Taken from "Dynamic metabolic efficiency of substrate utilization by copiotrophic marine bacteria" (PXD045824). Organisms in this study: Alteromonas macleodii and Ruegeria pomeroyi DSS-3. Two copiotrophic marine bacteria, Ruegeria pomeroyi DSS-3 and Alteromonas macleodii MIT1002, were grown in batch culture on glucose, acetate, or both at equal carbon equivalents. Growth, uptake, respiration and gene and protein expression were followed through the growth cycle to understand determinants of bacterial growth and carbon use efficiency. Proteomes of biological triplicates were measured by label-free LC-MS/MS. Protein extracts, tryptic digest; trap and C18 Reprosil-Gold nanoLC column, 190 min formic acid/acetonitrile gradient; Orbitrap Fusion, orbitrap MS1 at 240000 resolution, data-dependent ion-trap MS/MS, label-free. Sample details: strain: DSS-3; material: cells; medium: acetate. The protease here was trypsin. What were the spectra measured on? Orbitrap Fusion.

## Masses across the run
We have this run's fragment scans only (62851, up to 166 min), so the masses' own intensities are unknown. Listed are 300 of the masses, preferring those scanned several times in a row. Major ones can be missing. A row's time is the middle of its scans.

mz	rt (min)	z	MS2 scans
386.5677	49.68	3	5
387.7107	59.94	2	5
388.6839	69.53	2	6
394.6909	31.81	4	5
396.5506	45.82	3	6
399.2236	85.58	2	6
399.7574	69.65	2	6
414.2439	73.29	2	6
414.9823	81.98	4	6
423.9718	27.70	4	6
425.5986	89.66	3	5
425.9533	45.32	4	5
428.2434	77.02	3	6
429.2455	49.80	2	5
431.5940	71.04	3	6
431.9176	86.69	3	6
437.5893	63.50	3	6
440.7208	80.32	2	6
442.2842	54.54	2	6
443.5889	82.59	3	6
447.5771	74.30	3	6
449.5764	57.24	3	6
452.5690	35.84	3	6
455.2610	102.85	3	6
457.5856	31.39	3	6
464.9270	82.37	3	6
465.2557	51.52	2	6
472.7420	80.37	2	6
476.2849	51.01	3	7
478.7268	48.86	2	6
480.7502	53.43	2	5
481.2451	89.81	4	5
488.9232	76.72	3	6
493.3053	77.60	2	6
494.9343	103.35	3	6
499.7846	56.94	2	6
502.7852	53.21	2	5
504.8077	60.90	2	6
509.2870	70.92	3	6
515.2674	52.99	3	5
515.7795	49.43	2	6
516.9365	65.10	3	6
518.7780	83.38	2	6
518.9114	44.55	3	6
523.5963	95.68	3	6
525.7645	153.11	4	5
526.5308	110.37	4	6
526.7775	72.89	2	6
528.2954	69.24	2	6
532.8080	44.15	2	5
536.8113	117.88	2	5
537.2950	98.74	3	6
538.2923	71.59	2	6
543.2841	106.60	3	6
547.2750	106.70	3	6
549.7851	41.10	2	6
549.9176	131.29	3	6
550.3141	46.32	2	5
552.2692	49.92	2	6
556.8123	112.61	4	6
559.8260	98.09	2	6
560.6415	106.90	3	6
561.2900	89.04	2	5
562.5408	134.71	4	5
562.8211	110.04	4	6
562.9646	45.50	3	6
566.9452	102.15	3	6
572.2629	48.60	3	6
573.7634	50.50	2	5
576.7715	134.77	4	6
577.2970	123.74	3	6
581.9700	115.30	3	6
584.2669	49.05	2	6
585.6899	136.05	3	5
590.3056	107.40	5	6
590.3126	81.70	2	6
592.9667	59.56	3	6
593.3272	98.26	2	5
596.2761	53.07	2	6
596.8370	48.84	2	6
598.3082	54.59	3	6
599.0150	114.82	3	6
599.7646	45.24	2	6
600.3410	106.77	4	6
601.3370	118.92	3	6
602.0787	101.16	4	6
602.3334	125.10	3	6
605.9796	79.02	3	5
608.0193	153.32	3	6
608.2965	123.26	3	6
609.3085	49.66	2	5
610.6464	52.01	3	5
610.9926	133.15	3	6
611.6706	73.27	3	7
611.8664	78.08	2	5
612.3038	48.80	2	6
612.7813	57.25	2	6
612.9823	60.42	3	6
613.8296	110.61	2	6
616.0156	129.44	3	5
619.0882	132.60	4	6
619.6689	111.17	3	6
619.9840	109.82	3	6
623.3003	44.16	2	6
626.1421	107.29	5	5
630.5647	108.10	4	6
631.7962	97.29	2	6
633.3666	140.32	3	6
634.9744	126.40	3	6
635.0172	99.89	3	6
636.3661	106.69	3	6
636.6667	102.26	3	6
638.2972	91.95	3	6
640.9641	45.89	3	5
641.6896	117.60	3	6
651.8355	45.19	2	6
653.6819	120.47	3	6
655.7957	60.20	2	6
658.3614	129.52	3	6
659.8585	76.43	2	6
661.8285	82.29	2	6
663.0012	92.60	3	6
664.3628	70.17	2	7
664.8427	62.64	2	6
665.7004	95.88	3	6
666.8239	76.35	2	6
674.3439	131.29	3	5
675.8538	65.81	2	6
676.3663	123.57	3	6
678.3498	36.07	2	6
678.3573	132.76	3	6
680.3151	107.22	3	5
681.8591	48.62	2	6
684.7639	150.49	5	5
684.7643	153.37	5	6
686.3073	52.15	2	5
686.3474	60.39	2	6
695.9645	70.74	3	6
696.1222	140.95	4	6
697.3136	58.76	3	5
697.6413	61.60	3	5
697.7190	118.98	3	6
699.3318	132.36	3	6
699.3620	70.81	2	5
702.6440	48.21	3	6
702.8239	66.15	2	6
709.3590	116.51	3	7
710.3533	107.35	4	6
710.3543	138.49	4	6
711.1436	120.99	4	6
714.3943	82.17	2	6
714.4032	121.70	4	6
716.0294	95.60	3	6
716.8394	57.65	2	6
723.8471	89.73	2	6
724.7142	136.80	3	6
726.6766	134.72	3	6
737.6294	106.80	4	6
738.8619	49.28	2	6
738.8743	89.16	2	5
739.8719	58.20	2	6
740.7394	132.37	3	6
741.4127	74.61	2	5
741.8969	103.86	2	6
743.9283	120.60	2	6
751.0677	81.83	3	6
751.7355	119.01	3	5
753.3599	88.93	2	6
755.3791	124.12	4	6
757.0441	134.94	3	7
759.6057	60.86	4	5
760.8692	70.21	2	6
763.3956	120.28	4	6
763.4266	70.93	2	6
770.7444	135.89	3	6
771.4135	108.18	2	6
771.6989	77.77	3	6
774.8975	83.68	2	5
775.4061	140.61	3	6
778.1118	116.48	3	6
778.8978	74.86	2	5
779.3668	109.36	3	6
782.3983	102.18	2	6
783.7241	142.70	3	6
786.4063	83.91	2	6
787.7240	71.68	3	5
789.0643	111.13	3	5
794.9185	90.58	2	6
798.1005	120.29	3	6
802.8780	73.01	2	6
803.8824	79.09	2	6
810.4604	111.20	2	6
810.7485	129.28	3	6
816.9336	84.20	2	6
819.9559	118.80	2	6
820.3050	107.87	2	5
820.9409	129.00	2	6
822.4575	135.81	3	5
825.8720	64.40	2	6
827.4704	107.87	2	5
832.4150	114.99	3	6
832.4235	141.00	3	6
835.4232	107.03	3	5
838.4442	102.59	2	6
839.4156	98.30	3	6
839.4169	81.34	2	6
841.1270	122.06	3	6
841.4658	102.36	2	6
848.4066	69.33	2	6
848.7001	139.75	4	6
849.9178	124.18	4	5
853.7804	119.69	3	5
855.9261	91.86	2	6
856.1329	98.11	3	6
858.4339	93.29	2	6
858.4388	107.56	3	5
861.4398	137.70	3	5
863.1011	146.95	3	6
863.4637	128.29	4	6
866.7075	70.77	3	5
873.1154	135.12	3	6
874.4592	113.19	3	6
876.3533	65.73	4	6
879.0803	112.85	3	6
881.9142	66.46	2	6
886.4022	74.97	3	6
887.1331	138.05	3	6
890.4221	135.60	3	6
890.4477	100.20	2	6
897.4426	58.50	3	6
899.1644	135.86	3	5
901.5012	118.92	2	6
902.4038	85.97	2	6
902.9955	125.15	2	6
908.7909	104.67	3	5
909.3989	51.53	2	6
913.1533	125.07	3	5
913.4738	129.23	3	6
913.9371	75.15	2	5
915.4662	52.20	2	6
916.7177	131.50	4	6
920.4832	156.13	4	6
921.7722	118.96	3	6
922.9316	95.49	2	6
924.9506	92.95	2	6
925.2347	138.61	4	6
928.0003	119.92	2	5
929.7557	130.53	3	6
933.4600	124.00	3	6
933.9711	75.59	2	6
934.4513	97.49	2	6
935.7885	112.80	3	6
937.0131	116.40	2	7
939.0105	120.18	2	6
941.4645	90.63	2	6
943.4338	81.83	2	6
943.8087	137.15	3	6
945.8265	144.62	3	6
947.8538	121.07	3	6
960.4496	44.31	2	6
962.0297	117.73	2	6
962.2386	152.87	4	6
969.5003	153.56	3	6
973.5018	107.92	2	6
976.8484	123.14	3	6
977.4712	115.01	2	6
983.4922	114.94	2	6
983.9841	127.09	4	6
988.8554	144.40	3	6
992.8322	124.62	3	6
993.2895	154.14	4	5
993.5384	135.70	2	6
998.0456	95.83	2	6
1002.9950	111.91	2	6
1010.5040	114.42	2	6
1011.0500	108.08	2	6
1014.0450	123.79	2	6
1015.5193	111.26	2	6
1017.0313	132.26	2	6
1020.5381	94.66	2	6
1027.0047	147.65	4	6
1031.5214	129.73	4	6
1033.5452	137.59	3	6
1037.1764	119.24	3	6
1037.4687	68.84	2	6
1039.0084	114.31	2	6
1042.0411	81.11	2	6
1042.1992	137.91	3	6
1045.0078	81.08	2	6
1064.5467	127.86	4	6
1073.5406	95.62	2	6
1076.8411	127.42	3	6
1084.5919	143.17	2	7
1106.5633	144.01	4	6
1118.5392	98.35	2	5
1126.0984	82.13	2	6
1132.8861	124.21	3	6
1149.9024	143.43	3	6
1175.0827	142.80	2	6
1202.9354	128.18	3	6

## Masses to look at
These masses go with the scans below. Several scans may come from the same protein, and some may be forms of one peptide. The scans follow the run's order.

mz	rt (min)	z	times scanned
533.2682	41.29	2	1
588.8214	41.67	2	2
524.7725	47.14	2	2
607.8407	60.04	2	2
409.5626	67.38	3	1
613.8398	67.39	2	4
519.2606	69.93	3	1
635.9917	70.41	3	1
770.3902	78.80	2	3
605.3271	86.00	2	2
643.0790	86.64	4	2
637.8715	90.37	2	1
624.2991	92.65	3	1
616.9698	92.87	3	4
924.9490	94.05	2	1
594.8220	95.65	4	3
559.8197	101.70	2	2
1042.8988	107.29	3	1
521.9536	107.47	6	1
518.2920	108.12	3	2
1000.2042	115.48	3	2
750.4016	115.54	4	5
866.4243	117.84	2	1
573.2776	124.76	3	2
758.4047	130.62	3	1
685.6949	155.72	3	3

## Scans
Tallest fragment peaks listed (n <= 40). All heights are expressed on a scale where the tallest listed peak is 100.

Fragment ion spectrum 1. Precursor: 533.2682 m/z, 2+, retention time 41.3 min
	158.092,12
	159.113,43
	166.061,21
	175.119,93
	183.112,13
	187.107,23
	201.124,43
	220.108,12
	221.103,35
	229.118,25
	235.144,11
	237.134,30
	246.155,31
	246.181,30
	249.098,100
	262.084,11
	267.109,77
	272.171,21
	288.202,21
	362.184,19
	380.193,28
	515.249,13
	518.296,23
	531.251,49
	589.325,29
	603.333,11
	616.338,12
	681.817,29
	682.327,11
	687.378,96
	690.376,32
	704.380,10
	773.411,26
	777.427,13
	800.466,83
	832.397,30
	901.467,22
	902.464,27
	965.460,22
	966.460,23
First choice: VEM[Oxidation]TATELR
Estimated confidence: 90%
Source protein: Uncharacterized protein (SPO1739, Q5LSM8)
Assigned peaks: 175.119 = y1, 288.202 = y2, 518.296 = y4, 589.325 = y5, 690.376 = y6, 966.460 = y8, 229.118 = b2, 158.092 = y1-17, 773.411 = y7-64, 201.124 = a2
Probable second peptide in the scan: EHIAQIEAR (2+, m/z 533.79): 246.155 = y2, 267.109 = b2, 380.193 = b3, 616.338 = y5, 687.378 = y6, 800.466 = y7

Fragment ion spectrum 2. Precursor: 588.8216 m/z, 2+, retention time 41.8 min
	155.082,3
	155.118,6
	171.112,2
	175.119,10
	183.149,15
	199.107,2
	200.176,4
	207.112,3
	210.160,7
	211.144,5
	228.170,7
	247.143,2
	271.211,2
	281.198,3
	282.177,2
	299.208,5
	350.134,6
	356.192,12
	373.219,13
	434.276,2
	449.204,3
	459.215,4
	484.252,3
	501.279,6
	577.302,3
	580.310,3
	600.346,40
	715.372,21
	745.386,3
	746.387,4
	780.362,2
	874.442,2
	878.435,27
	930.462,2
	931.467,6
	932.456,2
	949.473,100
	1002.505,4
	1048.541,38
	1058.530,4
First choice: KVAYDVQPTR
Estimated confidence: 99%
Source protein: DNA-directed RNA polymerase subunit alpha (rpoA, Q5LW32)
Assigned peaks: 175.119 = y1, 373.219 = y3, 501.279 = y4, 600.346 = y5, 715.372 = y6, 878.435 = y7, 949.473 = y8, 1048.541 = y9, 228.170 = b2, 299.208 = b3, 577.302 = b5, 356.192 = y3-17, 484.252 = y4-17, 931.467 = y8-18, 210.160 = b2-18, 211.144 = b2-17, 281.198 = b3-18, 282.177 = b3-17, 200.176 = a2, 271.211 = a3, 580.310 = precursor-17^2+, 171.112 = int. VA, 199.107 = int. PT, 350.134 = int. AYD, 449.204 = int. VAYD

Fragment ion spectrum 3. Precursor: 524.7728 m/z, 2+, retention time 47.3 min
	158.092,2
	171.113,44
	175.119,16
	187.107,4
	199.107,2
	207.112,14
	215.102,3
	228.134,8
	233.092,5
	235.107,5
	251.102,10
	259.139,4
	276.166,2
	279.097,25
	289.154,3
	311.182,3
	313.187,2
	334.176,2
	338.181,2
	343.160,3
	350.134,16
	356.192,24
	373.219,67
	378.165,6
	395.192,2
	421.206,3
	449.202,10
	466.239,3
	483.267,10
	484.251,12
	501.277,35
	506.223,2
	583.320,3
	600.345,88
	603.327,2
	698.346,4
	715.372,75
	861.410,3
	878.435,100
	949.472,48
Against scan 2, the neutral mass is about 128.10 Da lighter. The peaks in common include scan 2's y1, y3, y4, y5, y6, y7 and y8. Shifted by that mass: scan 2's b3 to 171.113 (b2 here), b5 to 449.202 (b4 here).
First choice: VAYDVQPTR
Estimated confidence: 99%
Source protein: DNA-directed RNA polymerase subunit alpha (rpoA, Q5LW32)
Assigned peaks: 175.119 = y1, 276.166 = y2, 373.219 = y3, 501.277 = y4, 600.345 = y5, 715.372 = y6, 878.435 = y7, 949.472 = y8, 171.113 = b2, 334.176 = b3, 449.202 = b4, 158.092 = y1-17, 259.139 = y2-17, 356.192 = y3-17, 483.267 = y4-18, 484.251 = y4-17, 583.320 = y5-17, 698.346 = y6-17, 861.410 = y7-17, 466.239 = y8-18^2+, 421.206 = a4, 187.107 = int. DV-28, 199.107 = int. PT, 207.112 = int. AY-28, 215.102 = int. DV, 228.134 = int. VQ, 235.107 = int. AY, 251.102 = int. YD-28, 279.097 = int. YD, 343.160 = int. DVQ, 350.134 = int. AYD, 378.165 = int. YDV, 506.223 = int. YDVQ

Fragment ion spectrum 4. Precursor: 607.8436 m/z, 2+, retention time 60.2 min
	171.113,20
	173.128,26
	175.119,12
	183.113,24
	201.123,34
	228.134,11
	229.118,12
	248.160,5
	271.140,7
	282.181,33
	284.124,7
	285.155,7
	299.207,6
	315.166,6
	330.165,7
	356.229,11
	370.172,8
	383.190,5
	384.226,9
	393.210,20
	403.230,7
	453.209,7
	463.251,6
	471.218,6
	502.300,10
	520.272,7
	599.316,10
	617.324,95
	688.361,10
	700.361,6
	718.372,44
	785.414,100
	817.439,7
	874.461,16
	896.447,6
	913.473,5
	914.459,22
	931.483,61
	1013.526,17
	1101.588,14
First choice: IGIGGVTPGSQTK
Estimated confidence: 90%
Source protein: Uncharacterized protein (SPO1739, Q5LSM8)
Assigned peaks: 248.160 = y2, 463.251 = y4, 520.272 = y5, 617.324 = y6, 718.372 = y7, 817.439 = y8, 874.461 = y9, 931.483 = y10, 1101.588 = y12, 171.113 = b2, 700.361 = y7-18, 913.473 = y10-18, 914.459 = y10-17, 228.134 = int. GIG, 285.155 = int. GIGG, 315.166 = int. GGVT, 370.172 = int. PGSQ, 471.218 = int. PGSQT
Probable second peptide in the scan: VTVEPGEVVER (2+, m/z 607.32): 175.119 = y1, 201.123 = b2, 403.230 = y3, 502.300 = y4, 688.361 = y6, 785.414 = y7, 1013.526 = y9

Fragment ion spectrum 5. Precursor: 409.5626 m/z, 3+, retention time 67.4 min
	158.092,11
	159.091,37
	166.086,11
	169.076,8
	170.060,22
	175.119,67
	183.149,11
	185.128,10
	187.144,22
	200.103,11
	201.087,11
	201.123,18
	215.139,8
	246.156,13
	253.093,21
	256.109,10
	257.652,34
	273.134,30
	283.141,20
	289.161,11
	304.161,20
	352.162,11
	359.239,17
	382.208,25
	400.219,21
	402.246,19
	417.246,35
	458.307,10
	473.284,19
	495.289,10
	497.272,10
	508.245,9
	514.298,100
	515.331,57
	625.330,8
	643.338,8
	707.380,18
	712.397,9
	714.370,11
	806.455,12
First choice: QATVIAEPLER
Estimated confidence: 99%
Source protein: DNA-directed RNA polymerase subunit alpha (rpoA, Q5LW32)
Assigned peaks: 175.119 = y1, 304.161 = y2, 417.246 = y3, 514.298 = y4, 257.652 = y4^2+, 643.338 = y5, 714.370 = y6, 200.103 = b2, 400.219 = b4, 158.092 = y1-17, 497.272 = y4-17, 625.330 = y5-18, 283.141 = b3-18, 382.208 = b4-18, 495.289 = b5-18, 185.128 = int. IA, 201.087 = int. AE, 201.123 = int. TV

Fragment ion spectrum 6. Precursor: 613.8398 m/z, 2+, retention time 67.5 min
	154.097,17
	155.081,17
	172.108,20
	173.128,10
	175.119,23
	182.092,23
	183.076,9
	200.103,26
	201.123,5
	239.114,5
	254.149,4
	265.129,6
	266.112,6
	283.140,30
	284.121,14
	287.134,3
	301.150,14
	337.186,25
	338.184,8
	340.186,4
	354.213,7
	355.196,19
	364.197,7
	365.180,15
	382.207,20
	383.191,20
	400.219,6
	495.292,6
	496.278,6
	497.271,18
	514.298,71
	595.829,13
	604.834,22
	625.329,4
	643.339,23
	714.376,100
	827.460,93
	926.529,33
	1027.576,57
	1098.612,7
The same neutral mass as scan 5, at another charge and at about the same time. Shared peaks include scan 5's b2, b4, y1, y4, y5 and y6.
First choice: QATVIAEPLER
Estimated confidence: 99%
Source protein: DNA-directed RNA polymerase subunit alpha (rpoA, Q5LW32)
Assigned peaks: 175.119 = y1, 514.298 = y4, 643.339 = y5, 714.376 = y6, 827.460 = y7, 926.529 = y8, 1027.576 = y9, 1098.612 = y10, 200.103 = b2, 301.150 = b3, 400.219 = b4, 287.134 = y2-17, 497.271 = y4-17, 625.329 = y5-18, 182.092 = b2-18, 183.076 = b2-17, 283.140 = b3-18, 284.121 = b3-17, 382.207 = b4-18, 383.191 = b4-17, 495.292 = b5-18, 496.278 = b5-17, 172.108 = a2, 604.834 = precursor-18^2+, 173.128 = int. TV-28, 201.123 = int. TV, 340.186 = int. EPL

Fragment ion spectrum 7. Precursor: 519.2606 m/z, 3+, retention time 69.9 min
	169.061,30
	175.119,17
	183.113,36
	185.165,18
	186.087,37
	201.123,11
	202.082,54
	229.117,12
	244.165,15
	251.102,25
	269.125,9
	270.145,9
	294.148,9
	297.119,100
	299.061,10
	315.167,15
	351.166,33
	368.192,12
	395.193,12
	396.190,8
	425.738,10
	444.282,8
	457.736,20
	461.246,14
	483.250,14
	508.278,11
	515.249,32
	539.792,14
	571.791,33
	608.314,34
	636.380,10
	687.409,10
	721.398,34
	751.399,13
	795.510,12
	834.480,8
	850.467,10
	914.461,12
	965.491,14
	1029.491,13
First choice: EGQVLDYDKLTM[Oxidation]K
Estimated confidence: 99%
Source protein: DNA-directed RNA polymerase subunit alpha (rpoA, Q5LW32)
Assigned peaks: 294.148 = y2, 395.193 = y3, 508.278 = y4, 636.380 = y5, 751.399 = y6, 914.461 = y7, 457.736 = y7^2+, 1029.491 = y8, 515.249 = y8^2+, 571.791 = y9^2+, 444.282 = y4-64, 850.467 = y7-64, 425.738 = y7-64^2+, 965.491 = y8-64, 483.250 = y8-64^2+, 539.792 = y9-64^2+, 169.061 = b2-18, 297.119 = b3-18, 396.190 = b4-18
Probable second peptide in the scan: SNILFTNAR (2+, m/z 518.28): 175.119 = y1, 202.082 = b2, 315.167 = b3, 461.246 = y4, 608.314 = y5, 721.398 = y6, 834.480 = y7

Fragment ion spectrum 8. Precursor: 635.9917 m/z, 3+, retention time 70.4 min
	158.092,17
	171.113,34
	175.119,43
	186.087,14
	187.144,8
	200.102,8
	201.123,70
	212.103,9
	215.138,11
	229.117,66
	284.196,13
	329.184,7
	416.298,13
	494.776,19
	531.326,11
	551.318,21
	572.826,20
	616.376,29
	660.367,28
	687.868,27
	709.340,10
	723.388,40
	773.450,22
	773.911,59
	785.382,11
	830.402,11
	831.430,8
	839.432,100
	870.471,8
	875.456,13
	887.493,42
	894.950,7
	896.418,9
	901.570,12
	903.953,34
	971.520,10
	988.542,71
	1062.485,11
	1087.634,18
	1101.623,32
First choice: VEMTATELRGSDGTVIAR
Estimated confidence: 99%
Source protein: Uncharacterized protein (SPO1739, Q5LSM8)
Assigned peaks: 175.119 = y1, 616.376 = y6, 875.456 = y9, 572.826 = y11^2+, 687.868 = y13^2+, 723.388 = y14^2+, 773.911 = y15^2+, 839.432 = y16^2+, 903.953 = y17^2+, 229.117 = b2, 158.092 = y1-17, 894.950 = y17-18^2+, 201.123 = a2
Probable second peptide in the scan: AVITNIEDLKR (2+, m/z 636.37): 171.113 = b2, 284.196 = b3, 416.298 = y3, 531.326 = y4, 660.367 = y5, 773.450 = y6, 887.493 = y7, 988.542 = y8, 1101.623 = y9

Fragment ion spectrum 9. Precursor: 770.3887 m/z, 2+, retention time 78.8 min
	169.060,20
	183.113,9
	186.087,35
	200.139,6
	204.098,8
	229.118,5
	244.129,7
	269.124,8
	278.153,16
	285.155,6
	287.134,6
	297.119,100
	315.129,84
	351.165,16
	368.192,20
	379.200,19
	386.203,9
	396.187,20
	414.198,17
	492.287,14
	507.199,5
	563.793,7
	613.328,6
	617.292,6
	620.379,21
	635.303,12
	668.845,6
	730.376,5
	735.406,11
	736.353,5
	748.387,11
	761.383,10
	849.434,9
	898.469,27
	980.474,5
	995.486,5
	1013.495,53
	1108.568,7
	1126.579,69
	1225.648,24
Relative to scan 7, the neutral mass is about 16.00 Da lighter. Moved by the same mass: scan 7's y2 to 278.153, y3 to 379.200, y4 to 492.287, y5 to 620.379, y6 to 735.406.
First choice: EGQVLDYDKLTMK
Estimated confidence: 99%
Source protein: DNA-directed RNA polymerase subunit alpha (rpoA, Q5LW32)
Assigned peaks: 278.153 = y2, 379.200 = y3, 492.287 = y4, 620.379 = y5, 735.406 = y6, 898.469 = y7, 1013.495 = y8, 1126.579 = y9, 563.793 = y9^2+, 1225.648 = y10, 613.328 = y10^2+, 315.129 = b3, 414.198 = b4, 995.486 = y8-18, 1108.568 = y9-18, 668.845 = y11-17^2+, 169.060 = b2-18, 297.119 = b3-18, 396.187 = b4-18, 287.134 = a3, 386.203 = a4, 761.383 = precursor-18^2+, 186.087 = int. GQ, 229.118 = int. LD, 244.129 = int. DK, 285.155 = int. GQV

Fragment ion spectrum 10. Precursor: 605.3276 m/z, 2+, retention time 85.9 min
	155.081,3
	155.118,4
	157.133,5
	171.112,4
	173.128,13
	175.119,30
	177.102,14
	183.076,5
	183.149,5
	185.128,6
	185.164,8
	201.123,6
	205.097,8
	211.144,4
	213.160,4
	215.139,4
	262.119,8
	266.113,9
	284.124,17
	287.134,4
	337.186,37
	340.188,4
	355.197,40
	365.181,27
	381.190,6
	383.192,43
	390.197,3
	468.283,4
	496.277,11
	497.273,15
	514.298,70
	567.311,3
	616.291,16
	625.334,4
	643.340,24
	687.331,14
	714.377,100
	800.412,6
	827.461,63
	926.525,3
Against scan 6, the neutral mass is about 17.02 Da lighter. Recurring here: that scan's y1, y4, y5, y6, y7 and y8. Moved by the same mass: that scan's b2 to 183.076, b3 to 284.124, b4 to 383.192.
First choice: [Gln->pyro-Glu]-QATVIAEPLER
Estimated confidence: 99%
Source protein: DNA-directed RNA polymerase subunit alpha (rpoA, Q5LW32)
Assigned peaks: 175.119 = y1, 514.298 = y4, 643.340 = y5, 714.377 = y6, 827.461 = y7, 926.525 = y8, 183.076 = b2, 284.124 = b3, 383.192 = b4, 496.277 = b5, 567.311 = b6, 287.134 = y2-17, 497.273 = y4-17, 625.334 = y5-18, 266.113 = b3-18, 365.181 = b4-18, 155.081 = a2, 355.197 = a4, 468.283 = a5, 157.133 = int. IA-28, 173.128 = int. TV-28, 183.149 = int. PL-28, 185.128 = int. IA, 185.164 = int. VI-28, 201.123 = int. TV, 211.144 = int. PL, 213.160 = int. VI, 340.188 = int. EPL
Probable second peptide in the scan: GFGFIAPEEGGK (2+, m/z 604.80): 205.097 = b2, 262.119 = b3, 390.197 = y4, 616.291 = y6, 687.331 = y7, 800.412 = y8

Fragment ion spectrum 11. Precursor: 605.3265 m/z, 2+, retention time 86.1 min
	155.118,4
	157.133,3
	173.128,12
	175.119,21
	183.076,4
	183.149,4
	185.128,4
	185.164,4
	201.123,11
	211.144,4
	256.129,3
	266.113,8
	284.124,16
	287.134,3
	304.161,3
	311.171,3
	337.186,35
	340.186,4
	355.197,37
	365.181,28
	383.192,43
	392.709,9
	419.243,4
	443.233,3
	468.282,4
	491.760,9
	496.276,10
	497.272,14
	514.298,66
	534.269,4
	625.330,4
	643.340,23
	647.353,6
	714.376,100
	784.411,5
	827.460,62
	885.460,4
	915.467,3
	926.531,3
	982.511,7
Same precursor as scan 10 and at about the same time. The peaks in common include that scan's b4, b5, y1, y4, y5, y6, y7 and y8.
First choice: [Gln->pyro-Glu]-QATVIAEPLER
Estimated confidence: 99%
Source protein: DNA-directed RNA polymerase subunit alpha (rpoA, Q5LW32)
Assigned peaks: 175.119 = y1, 304.161 = y2, 514.298 = y4, 643.340 = y5, 714.376 = y6, 827.460 = y7, 926.531 = y8, 183.076 = b2, 284.124 = b3, 383.192 = b4, 496.276 = b5, 287.134 = y2-17, 497.272 = y4-17, 625.330 = y5-18, 266.113 = b3-18, 365.181 = b4-18, 256.129 = a3, 355.197 = a4, 468.282 = a5, 157.133 = int. IA-28, 173.128 = int. TV-28, 183.149 = int. PL-28, 185.128 = int. IA, 201.123 = int. TV, 211.144 = int. PL, 340.186 = int. EPL
Probable second peptide in the scan: DLPTHLDLMR (2+, m/z 605.81): 419.243 = y3, 534.269 = y4, 647.353 = y5, 784.411 = y6, 885.460 = y7, 982.511 = y8

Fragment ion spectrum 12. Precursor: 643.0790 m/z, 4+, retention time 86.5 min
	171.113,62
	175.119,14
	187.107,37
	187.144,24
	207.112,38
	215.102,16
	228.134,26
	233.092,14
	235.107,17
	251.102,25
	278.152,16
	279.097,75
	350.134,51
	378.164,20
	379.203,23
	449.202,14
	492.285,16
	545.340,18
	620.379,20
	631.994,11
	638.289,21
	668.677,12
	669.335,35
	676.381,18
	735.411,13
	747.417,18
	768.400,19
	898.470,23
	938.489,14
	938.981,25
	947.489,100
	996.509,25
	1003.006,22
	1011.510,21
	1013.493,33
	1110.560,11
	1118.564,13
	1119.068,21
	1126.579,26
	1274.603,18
Against scan 9, this peptide measures about 1029.52 Da heavier. The peaks in common include that scan's y2, y3, y4, y5, y6, y7, y8 and y9.
First choice: VAYDVQPTREGQVLDYDKLTMK
Estimated confidence: 99%
Source protein: DNA-directed RNA polymerase subunit alpha (rpoA, Q5LW32)
Assigned peaks: 278.152 = y2, 379.203 = y3, 492.285 = y4, 620.379 = y5, 735.411 = y6, 898.470 = y7, 1013.493 = y8, 1126.579 = y9, 947.489 = y16^2+, 631.994 = y16^3+, 1011.510 = y17^2+, 1118.564 = y19^2+, 171.113 = b2, 449.202 = b4, 938.489 = y16-18^2+, 938.981 = y16-17^2+, 1003.006 = y17-17^2+, 187.107 = int. DV-28, 207.112 = int. AY-28, 215.102 = int. DV, 228.134 = int. VQ, 235.107 = int. AY, 251.102 = int. YD-28, 279.097 = int. YD, 350.134 = int. AYD, 378.164 = int. YDV, 669.335 = int. PTREGQ, 1119.068 = y19^2+ isotope
Probable second peptide in the scan: GHGLSDAPEGPYAMGTLVR (3+, m/z 643.32): 175.119 = y1, 545.340 = y5, 638.289 = b7, 676.381 = y6, 747.417 = y7

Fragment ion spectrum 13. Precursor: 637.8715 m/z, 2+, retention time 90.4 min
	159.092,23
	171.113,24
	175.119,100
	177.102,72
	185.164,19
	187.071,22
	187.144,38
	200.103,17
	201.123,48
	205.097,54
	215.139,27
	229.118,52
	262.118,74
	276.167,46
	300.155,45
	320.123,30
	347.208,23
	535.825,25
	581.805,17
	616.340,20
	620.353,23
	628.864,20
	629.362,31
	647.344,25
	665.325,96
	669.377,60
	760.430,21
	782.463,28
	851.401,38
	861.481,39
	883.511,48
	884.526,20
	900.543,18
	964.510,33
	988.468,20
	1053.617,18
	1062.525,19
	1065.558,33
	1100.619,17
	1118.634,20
First choice: GFGLTLGNALRR
Estimated confidence: 90%
Source protein: DNA-directed RNA polymerase subunit alpha (rpoA, Q5LW32)
Assigned peaks: 175.119 = y1, 900.543 = y8, 535.825 = y10^2+, 205.097 = b2, 262.118 = b3, 1100.619 = b11, 669.377 = y6-17, 782.463 = y7-17, 883.511 = y8-17, 1053.617 = y10-17, 177.102 = a2, 628.864 = precursor-18^2+, 629.362 = precursor-17^2+, 171.113 = int. GL, 187.144 = int. LT-28, 215.139 = int. LT

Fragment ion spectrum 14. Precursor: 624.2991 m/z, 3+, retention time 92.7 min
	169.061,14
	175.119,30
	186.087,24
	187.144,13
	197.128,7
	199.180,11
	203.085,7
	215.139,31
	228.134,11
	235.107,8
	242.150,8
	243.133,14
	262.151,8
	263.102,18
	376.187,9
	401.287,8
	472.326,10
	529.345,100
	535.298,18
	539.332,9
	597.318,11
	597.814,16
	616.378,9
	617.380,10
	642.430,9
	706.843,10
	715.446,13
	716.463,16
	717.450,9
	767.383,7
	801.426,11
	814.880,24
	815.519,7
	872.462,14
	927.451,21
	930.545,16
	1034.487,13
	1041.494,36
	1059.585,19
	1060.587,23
First choice: IETDGSITPDDAVAFAAR with a sodium ion in place of a proton (+21.982 Da); the site is not settled
Estimated confidence: 40%
Source protein: DNA-directed RNA polymerase subunit alpha (rpoA, Q5LW32), if the peptide is right
Assigned peaks: 175.119 = y1, 535.298 = y5, 706.843 = y14^2+, 814.880 = y16^2+, 243.133 = b2, 215.139 = a2

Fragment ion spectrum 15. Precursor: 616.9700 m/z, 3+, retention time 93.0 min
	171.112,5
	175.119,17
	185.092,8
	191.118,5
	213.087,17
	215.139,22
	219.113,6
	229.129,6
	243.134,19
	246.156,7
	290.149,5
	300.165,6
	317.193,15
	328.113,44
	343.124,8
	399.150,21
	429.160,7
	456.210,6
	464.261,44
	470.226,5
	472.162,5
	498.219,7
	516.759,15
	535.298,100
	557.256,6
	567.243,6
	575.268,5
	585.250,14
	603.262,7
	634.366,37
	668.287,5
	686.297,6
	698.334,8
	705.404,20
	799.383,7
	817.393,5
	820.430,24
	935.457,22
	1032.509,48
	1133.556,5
First choice: IETDGSITPDDAVAFAAR
Estimated confidence: 99%
Source protein: DNA-directed RNA polymerase subunit alpha (rpoA, Q5LW32)
Assigned peaks: 175.119 = y1, 246.156 = y2, 317.193 = y3, 464.261 = y4, 535.298 = y5, 634.366 = y6, 705.404 = y7, 820.430 = y8, 935.457 = y9, 1032.509 = y10, 516.759 = y10^2+, 1133.556 = y11, 243.134 = b2, 603.262 = b6, 817.393 = b8, 229.129 = y2-17, 300.165 = y3-17, 498.219 = b5-18, 585.250 = b6-18, 698.334 = b7-18, 799.383 = b8-18, 215.139 = a2, 575.268 = a6, 171.112 = int. AV, 185.092 = int. PD-28, 191.118 = int. AF-28, 213.087 = int. PD, 219.113 = int. AF, 290.149 = int. AFA, 328.113 = int. PDD, 399.150 = int. PDDA, 429.160 = int. TPDD

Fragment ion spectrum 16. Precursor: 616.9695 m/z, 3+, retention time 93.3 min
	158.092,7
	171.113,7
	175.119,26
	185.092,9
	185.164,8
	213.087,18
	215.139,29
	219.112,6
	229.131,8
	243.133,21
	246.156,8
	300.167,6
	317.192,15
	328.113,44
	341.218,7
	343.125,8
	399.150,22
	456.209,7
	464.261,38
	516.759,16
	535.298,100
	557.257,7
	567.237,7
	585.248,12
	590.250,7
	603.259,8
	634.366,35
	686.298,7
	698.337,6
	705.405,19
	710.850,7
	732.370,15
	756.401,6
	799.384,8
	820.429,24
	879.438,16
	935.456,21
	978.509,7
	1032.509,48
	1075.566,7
Same precursor as scan 15 and at about the same time. Recurring here: that scan's y4, y5, y6, y7, y8, y9, y10 and y10^2+.
First choice: IETDGSITPDDAVAFAAR
Estimated confidence: 99%
Source protein: DNA-directed RNA polymerase subunit alpha (rpoA, Q5LW32)
Assigned peaks: 175.119 = y1, 246.156 = y2, 317.192 = y3, 464.261 = y4, 535.298 = y5, 634.366 = y6, 705.405 = y7, 820.429 = y8, 935.456 = y9, 1032.509 = y10, 516.759 = y10^2+, 243.133 = b2, 603.259 = b6, 158.092 = y1-17, 229.131 = y2-17, 300.167 = y3-17, 585.248 = b6-18, 698.337 = b7-18, 799.384 = b8-18, 215.139 = a2, 171.113 = int. AV, 185.092 = int. PD-28, 213.087 = int. PD, 219.112 = int. AF, 328.113 = int. PDD, 399.150 = int. PDDA

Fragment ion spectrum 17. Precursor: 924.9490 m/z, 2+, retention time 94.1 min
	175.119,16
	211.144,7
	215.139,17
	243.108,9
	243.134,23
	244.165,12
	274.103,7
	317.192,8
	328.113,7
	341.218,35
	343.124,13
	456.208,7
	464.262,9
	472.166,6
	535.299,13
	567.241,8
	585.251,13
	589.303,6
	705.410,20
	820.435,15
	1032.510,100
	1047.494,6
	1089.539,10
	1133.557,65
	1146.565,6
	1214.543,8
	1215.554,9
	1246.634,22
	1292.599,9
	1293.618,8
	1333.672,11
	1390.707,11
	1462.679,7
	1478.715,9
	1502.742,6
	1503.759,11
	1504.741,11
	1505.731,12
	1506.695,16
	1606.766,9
The same neutral mass as scan 16, in a different charge state. The peaks in common include that scan's b2, y1, y3, y4, y5, y7, y8 and y10.
First choice: IETDGSITPDDAVAFAAR
Estimated confidence: 99%
Source protein: DNA-directed RNA polymerase subunit alpha (rpoA, Q5LW32)
Assigned peaks: 175.119 = y1, 317.192 = y3, 464.262 = y4, 535.299 = y5, 705.410 = y7, 820.435 = y8, 1032.510 = y10, 1133.557 = y11, 1246.634 = y12, 1333.672 = y13, 1390.707 = y14, 1505.731 = y15, 1606.766 = y16, 243.134 = b2, 585.251 = b6-18, 215.139 = a2, 274.103 = int. TDG, 328.113 = int. PDD

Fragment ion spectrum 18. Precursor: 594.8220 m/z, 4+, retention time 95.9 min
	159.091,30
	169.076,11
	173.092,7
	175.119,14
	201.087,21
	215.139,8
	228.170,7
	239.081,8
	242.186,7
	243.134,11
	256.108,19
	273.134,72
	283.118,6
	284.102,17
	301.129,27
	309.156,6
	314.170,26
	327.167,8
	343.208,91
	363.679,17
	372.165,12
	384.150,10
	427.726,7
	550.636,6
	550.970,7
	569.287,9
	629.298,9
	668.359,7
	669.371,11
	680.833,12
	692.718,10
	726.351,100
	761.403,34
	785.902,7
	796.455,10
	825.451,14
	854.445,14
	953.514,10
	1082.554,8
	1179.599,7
First choice: NWAELIKPTQLEVKPGNDPAR
Estimated confidence: 99%
Source protein: DNA-directed RNA polymerase subunit alpha (rpoA, Q5LW32)
Assigned peaks: 175.119 = y1, 343.208 = y3, 629.298 = y6, 726.351 = y7, 363.679 = y7^2+, 854.445 = y8, 427.726 = y8^2+, 953.514 = y9, 1082.554 = y10, 761.403 = y14^2+, 825.451 = y15^2+, 550.636 = y15^3+, 692.718 = y19^3+, 301.129 = b2, 372.165 = b3, 283.118 = b2-18, 284.102 = b2-17, 273.134 = a2, 173.092 = int. AE-28, 201.087 = int. AE, 215.139 = int. EL-28, 228.170 = int. VK, 242.186 = int. IK, 243.134 = int. EL, 309.156 = int. PTQ-18, 314.170 = int. AEL, 327.167 = int. PTQ, 384.150 = int. PGND, 569.287 = int. PTQLE, 668.359 = int. PTQLEV, 159.091 = immonium W, 550.970 = y15^3+ isotope

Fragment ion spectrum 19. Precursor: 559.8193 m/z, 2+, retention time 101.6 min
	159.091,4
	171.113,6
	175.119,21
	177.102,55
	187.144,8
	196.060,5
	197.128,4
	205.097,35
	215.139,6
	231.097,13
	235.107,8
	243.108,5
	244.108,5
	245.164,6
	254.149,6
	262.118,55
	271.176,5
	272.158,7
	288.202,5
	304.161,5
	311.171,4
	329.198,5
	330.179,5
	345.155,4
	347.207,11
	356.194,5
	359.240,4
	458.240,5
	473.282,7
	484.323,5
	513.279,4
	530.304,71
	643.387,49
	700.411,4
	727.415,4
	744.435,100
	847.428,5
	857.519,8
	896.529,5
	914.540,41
Against scan 13, the neutral mass is about 156.10 Da lighter. The peaks in common include scan 13's b2, b3 and y1. Shifted by that mass: scan 13's y8 to 744.435 (y7 here).
First choice: GFGLTLGNALR
Estimated confidence: 99%
Source protein: DNA-directed RNA polymerase subunit alpha (rpoA, Q5LW32)
Assigned peaks: 175.119 = y1, 288.202 = y2, 359.240 = y3, 473.282 = y4, 530.304 = y5, 643.387 = y6, 744.435 = y7, 857.519 = y8, 914.540 = y9, 205.097 = b2, 262.118 = b3, 271.176 = y2-17, 513.279 = y5-17, 727.415 = y7-17, 896.529 = y9-18, 244.108 = b3-18, 458.240 = b5-18, 177.102 = a2, 171.113 = int. GL, 187.144 = int. LT-28, 197.128 = int. LT-18, 215.139 = int. LT, 243.108 = int. GNA, 254.149 = int. GLT-18, 272.158 = int. GLT, 356.194 = int. LGNA

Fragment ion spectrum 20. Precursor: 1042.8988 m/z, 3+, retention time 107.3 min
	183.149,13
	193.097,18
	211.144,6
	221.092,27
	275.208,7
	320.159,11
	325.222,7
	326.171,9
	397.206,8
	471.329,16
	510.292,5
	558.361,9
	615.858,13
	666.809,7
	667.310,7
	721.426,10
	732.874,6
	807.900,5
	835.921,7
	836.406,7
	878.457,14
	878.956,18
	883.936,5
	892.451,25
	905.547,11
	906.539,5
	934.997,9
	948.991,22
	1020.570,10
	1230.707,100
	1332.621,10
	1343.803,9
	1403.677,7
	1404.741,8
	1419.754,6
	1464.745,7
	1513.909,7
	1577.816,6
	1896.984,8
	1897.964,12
First choice: GYVSADKNRPEDAPIGLIPIDAIYSPVKK
Estimated confidence: 99%
Source protein: DNA-directed RNA polymerase subunit alpha (rpoA, Q5LW32)
Assigned peaks: 275.208 = y2, 471.329 = y4, 558.361 = y5, 721.426 = y6, 905.547 = y8, 1020.570 = y9, 1230.707 = y11, 615.858 = y11^2+, 1343.803 = y12, 1513.909 = y14, 221.092 = b2, 320.159 = b3, 1332.621 = b12, 666.809 = b12^2+, 835.921 = b16^2+, 892.451 = b17^2+, 1896.984 = b18, 948.991 = b18^2+, 883.936 = b17-17^2+, 193.097 = a2, 183.149 = int. PI-28, 211.144 = int. PI, 325.222 = int. PVK, 326.171 = int. PID, 397.206 = int. DAPI, 510.292 = int. PIDAI, 667.310 = b12^2+ isotope

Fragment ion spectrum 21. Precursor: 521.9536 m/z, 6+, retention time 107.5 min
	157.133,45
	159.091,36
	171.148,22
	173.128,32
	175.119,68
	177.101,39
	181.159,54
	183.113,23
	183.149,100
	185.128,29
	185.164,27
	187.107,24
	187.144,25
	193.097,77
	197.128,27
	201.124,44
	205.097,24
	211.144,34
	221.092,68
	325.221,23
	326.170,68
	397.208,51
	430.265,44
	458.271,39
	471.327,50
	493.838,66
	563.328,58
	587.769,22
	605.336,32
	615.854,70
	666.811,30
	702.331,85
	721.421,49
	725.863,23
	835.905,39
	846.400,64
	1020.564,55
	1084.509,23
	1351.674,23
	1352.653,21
The same neutral mass as scan 20, at another charge and at about the same time. Recurring here: that scan's b2, b12^2+, b16^2+, y4, y6, y9 and y11^2+.
First choice: GYVSADKNRPEDAPIGLIPIDAIYSPVKK
Estimated confidence: 90%
Source protein: DNA-directed RNA polymerase subunit alpha (rpoA, Q5LW32)
Assigned peaks: 471.327 = y4, 721.421 = y6, 1020.564 = y9, 615.854 = y11^2+, 221.092 = b2, 666.811 = b12^2+, 702.331 = b13^2+, 835.905 = b16^2+, 193.097 = a2, 325.221 = int. PVK, 326.170 = int. PID, 397.208 = int. DAPI

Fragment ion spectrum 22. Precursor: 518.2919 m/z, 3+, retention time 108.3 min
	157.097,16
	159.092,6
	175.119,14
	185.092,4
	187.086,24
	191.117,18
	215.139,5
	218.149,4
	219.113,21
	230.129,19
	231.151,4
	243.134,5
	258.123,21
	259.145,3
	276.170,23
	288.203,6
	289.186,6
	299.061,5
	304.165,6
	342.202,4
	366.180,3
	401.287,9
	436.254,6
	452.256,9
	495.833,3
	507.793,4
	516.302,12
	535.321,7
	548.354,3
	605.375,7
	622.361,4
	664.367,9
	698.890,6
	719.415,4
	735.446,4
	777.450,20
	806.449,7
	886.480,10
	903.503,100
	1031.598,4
First choice: GVFAFKPSNGFLLR
Estimated confidence: 99%
Source protein: Uncharacterized protein (SPO1739, Q5LSM8)
Assigned peaks: 175.119 = y1, 288.203 = y2, 401.287 = y3, 548.354 = y4, 605.375 = y5, 719.415 = y6, 806.449 = y7, 903.503 = y8, 452.256 = y8^2+, 1031.598 = y9, 516.302 = y9^2+, 698.890 = y12^2+, 157.097 = b2, 304.165 = b3, 886.480 = y8-17, 507.793 = y9-17^2+, 276.170 = a3, 185.092 = int. PS, 191.117 = int. FA-28, 219.113 = int. FA, 366.180 = int. FAF

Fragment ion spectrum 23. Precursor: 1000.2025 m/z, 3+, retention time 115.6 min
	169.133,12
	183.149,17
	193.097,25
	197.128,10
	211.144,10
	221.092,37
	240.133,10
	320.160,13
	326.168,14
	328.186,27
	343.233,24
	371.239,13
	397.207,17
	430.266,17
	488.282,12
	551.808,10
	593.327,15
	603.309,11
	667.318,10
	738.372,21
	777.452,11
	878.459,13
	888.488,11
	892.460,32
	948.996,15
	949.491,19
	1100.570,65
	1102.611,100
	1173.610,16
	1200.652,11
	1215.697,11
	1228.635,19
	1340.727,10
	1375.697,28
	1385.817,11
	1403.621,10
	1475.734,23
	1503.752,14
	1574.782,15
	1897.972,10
Compared with scan 20, this peptide measures about 128.09 Da lighter. Shared peaks include scan 20's b2, b3 and b18^2+. Shifted by that mass: that scan's y4 to 343.233 (y3 here), y5 to 430.266 (y4 here), y6 to 593.327 (y5 here), y8 to 777.452 (y7 here), y11 to 1102.611 (y10 here).
First choice: GYVSADKNRPEDAPIGLIPIDAIYSPVK
Estimated confidence: 90%
Source protein: DNA-directed RNA polymerase subunit alpha (rpoA, Q5LW32)
Assigned peaks: 343.233 = y3, 430.266 = y4, 593.327 = y5, 777.452 = y7, 1102.611 = y10, 551.808 = y10^2+, 1215.697 = y11, 1385.817 = y13, 221.092 = b2, 320.160 = b3, 948.996 = b18^2+, 193.097 = a2, 169.133 = int. PV-28, 183.149 = int. PI-28, 197.128 = int. PV, 211.144 = int. PI, 326.168 = int. PID, 397.207 = int. DAPI, 949.491 = b18^2+ isotope

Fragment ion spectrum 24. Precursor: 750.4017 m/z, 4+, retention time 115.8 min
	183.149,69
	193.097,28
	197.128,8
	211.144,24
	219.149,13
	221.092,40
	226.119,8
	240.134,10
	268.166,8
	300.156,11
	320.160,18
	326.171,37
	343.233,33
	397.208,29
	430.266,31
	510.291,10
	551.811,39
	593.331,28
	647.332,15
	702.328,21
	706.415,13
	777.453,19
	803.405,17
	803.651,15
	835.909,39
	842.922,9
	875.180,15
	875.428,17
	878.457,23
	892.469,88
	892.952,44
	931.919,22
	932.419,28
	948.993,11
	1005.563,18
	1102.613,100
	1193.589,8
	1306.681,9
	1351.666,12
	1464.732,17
Same neutral mass as scan 23, at another charge and at about the same time. Recurring here: that scan's b3, b18^2+, y3, y4, y5, y7, y10 and y10^2+.
First choice: GYVSADKNRPEDAPIGLIPIDAIYSPVK
Estimated confidence: 90%
Source protein: DNA-directed RNA polymerase subunit alpha (rpoA, Q5LW32)
Assigned peaks: 343.233 = y3, 430.266 = y4, 593.331 = y5, 706.415 = y6, 777.453 = y7, 892.469 = y8, 1005.563 = y9, 1102.613 = y10, 551.811 = y10^2+, 221.092 = b2, 320.160 = b3, 702.328 = b13^2+, 835.909 = b16^2+, 948.993 = b18^2+, 193.097 = a2, 183.149 = int. PI-28, 197.128 = int. PV, 211.144 = int. PI, 268.166 = int. PIG, 300.156 = int. IDA, 326.171 = int. PID, 397.208 = int. DAPI, 510.291 = int. PIDAI

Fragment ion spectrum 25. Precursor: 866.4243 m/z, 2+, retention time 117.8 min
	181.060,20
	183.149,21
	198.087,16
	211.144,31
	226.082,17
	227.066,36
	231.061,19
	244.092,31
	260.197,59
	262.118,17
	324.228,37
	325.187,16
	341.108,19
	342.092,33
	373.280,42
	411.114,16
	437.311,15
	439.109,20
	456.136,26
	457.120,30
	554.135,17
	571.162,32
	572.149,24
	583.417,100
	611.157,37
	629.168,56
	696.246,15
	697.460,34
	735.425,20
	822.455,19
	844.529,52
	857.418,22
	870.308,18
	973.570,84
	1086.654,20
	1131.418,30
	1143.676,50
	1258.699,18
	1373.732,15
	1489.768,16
First choice: QDDDDGLEFNPLLLK
Estimated confidence: 99%
Source protein: DNA-directed RNA polymerase subunit alpha (rpoA, Q5LW32)
Assigned peaks: 260.197 = y2, 373.280 = y3, 583.417 = y5, 697.460 = y6, 844.529 = y7, 973.570 = y8, 1086.654 = y9, 1143.676 = y10, 1258.699 = y11, 1373.732 = y12, 244.092 = b2, 226.082 = b2-18, 227.066 = b2-17, 341.108 = b3-18, 342.092 = b3-17, 456.136 = b4-18, 457.120 = b4-17, 571.162 = b5-18, 572.149 = b5-17, 629.168 = b6-17, 870.308 = b8-18, 1131.418 = b10-18, 857.418 = precursor-18^2+, 183.149 = int. PL-28, 211.144 = int. PL, 231.061 = int. DD, 262.118 = int. FN, 324.228 = int. PLL, 325.187 = int. NPL, 437.311 = int. PLLL

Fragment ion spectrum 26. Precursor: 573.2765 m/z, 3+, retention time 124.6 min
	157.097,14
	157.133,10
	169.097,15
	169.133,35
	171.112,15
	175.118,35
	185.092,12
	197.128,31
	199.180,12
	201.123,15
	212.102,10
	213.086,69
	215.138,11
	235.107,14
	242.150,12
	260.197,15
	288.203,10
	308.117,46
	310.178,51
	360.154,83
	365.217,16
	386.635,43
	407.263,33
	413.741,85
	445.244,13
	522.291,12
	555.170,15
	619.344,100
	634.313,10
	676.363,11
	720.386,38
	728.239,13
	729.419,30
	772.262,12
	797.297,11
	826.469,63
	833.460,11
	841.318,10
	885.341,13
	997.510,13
First choice: no reliable match

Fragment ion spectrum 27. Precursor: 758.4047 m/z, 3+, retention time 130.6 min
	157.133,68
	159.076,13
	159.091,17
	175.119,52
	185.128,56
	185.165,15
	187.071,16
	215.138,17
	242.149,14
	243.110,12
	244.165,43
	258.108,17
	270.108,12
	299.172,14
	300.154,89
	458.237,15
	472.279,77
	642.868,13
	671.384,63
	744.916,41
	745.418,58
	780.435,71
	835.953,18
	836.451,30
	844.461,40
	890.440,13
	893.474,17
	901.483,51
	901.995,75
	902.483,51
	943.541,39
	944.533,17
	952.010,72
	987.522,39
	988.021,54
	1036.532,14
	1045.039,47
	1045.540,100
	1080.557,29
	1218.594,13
First choice: LADATNQAFGLLDNAVQSLRR
Estimated confidence: 99%
Source protein: Transcriptional regulator, LysR family (SPOA0314, Q5LKR7)
Assigned peaks: 175.119 = y1, 943.541 = y8, 472.279 = y8^2+, 642.868 = y11^2+, 671.384 = y12^2+, 744.916 = y13^2+, 780.435 = y14^2+, 844.461 = y15^2+, 901.483 = y16^2+, 952.010 = y17^2+, 987.522 = y18^2+, 1045.039 = y19^2+, 1080.557 = y20^2+, 185.128 = b2, 300.154 = b3, 835.953 = y15-17^2+, 1036.532 = y19-17^2+, 157.133 = a2, 159.076 = int. AD-28, 187.071 = int. AD, 243.110 = int. NQ, 258.108 = int. ADA, 299.172 = int. AVQ, 745.418 = y13^2+ isotope, 836.451 = y15-17^2+ isotope, 988.021 = y18^2+ isotope, 1045.540 = y19^2+ isotope

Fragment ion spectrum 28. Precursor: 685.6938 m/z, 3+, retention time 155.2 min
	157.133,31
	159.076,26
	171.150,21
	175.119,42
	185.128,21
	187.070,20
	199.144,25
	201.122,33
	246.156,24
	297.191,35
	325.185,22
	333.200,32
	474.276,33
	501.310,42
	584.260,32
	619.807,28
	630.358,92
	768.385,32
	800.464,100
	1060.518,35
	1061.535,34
First choice: GPAVVTAGDISESAGIEVLNR
Estimated confidence: 90%
Source protein: DNA-directed RNA polymerase subunit alpha (rpoA, Q5LW32)
Assigned peaks: 175.119 = y1, 501.310 = y4, 630.358 = y5, 800.464 = y7, 325.185 = b4, 768.385 = b9, 297.191 = a4, 159.076 = int. SA, 171.150 = int. VV-28, 199.144 = int. VV, 201.122 = int. VT

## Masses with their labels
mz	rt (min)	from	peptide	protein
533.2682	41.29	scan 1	VEM[Oxidation]TATELR	Uncharacterized protein (Q5LSM8)
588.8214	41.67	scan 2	KVAYDVQPTR	rpoA
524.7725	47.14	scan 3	VAYDVQPTR	rpoA
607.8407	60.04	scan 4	IGIGGVTPGSQTK	Uncharacterized protein (Q5LSM8)
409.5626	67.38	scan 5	QATVIAEPLER	rpoA
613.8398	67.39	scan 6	QATVIAEPLER	rpoA
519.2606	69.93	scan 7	EGQVLDYDKLTM[Oxidation]K	rpoA
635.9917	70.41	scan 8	VEMTATELRGSDGTVIAR	Uncharacterized protein (Q5LSM8)
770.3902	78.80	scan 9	EGQVLDYDKLTMK	rpoA
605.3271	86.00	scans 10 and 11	[Gln->pyro-Glu]-QATVIAEPLER	rpoA
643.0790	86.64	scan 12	VAYDVQPTREGQVLDYDKLTMK	rpoA
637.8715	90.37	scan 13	GFGLTLGNALRR	rpoA
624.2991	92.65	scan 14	IETDGSITPDDAVAFAAR, carrying a sodium ion in place of a proton (+21.982 Da) at an undetermined site (only a guess)	rpoA, if the peptide is right
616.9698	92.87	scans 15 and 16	IETDGSITPDDAVAFAAR	rpoA
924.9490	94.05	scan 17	IETDGSITPDDAVAFAAR	rpoA
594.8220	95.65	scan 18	NWAELIKPTQLEVKPGNDPAR	rpoA
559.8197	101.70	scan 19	GFGLTLGNALR	rpoA
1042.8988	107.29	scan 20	GYVSADKNRPEDAPIGLIPIDAIYSPVKK	rpoA
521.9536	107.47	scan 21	GYVSADKNRPEDAPIGLIPIDAIYSPVKK	rpoA
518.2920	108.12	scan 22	GVFAFKPSNGFLLR	Uncharacterized protein (Q5LSM8)
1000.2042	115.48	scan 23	GYVSADKNRPEDAPIGLIPIDAIYSPVK	rpoA
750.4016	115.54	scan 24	GYVSADKNRPEDAPIGLIPIDAIYSPVK	rpoA
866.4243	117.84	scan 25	QDDDDGLEFNPLLLK	rpoA
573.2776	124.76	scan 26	no label	-
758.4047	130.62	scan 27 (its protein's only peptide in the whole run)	LADATNQAFGLLDNAVQSLRR	Transcriptional regulator, LysR family (Q5LKR7) (rests on one peptide)
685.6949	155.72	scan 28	GPAVVTAGDISESAGIEVLNR	rpoA

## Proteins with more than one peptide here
- Scans 1, 4, 8 and 22: 4 peptides of Uncharacterized protein (SPO1739, Q5LSM8). These scans cover residues 103-120, 130-143 and 164-176 of its 195 residues.
- Scans 2, 3, 5, 6, 7, 9, 10, 11, 12, 13, 15, 16, 17, 18, 19, 20, 21, 23, 24, 25 and 28: 13 peptides of DNA-directed RNA polymerase subunit alpha (rpoA, Q5LW32). These scans cover residues 5-48, 109-129, 153-221 and 242-256 of its 338 residues. Scan 14 may belong here too.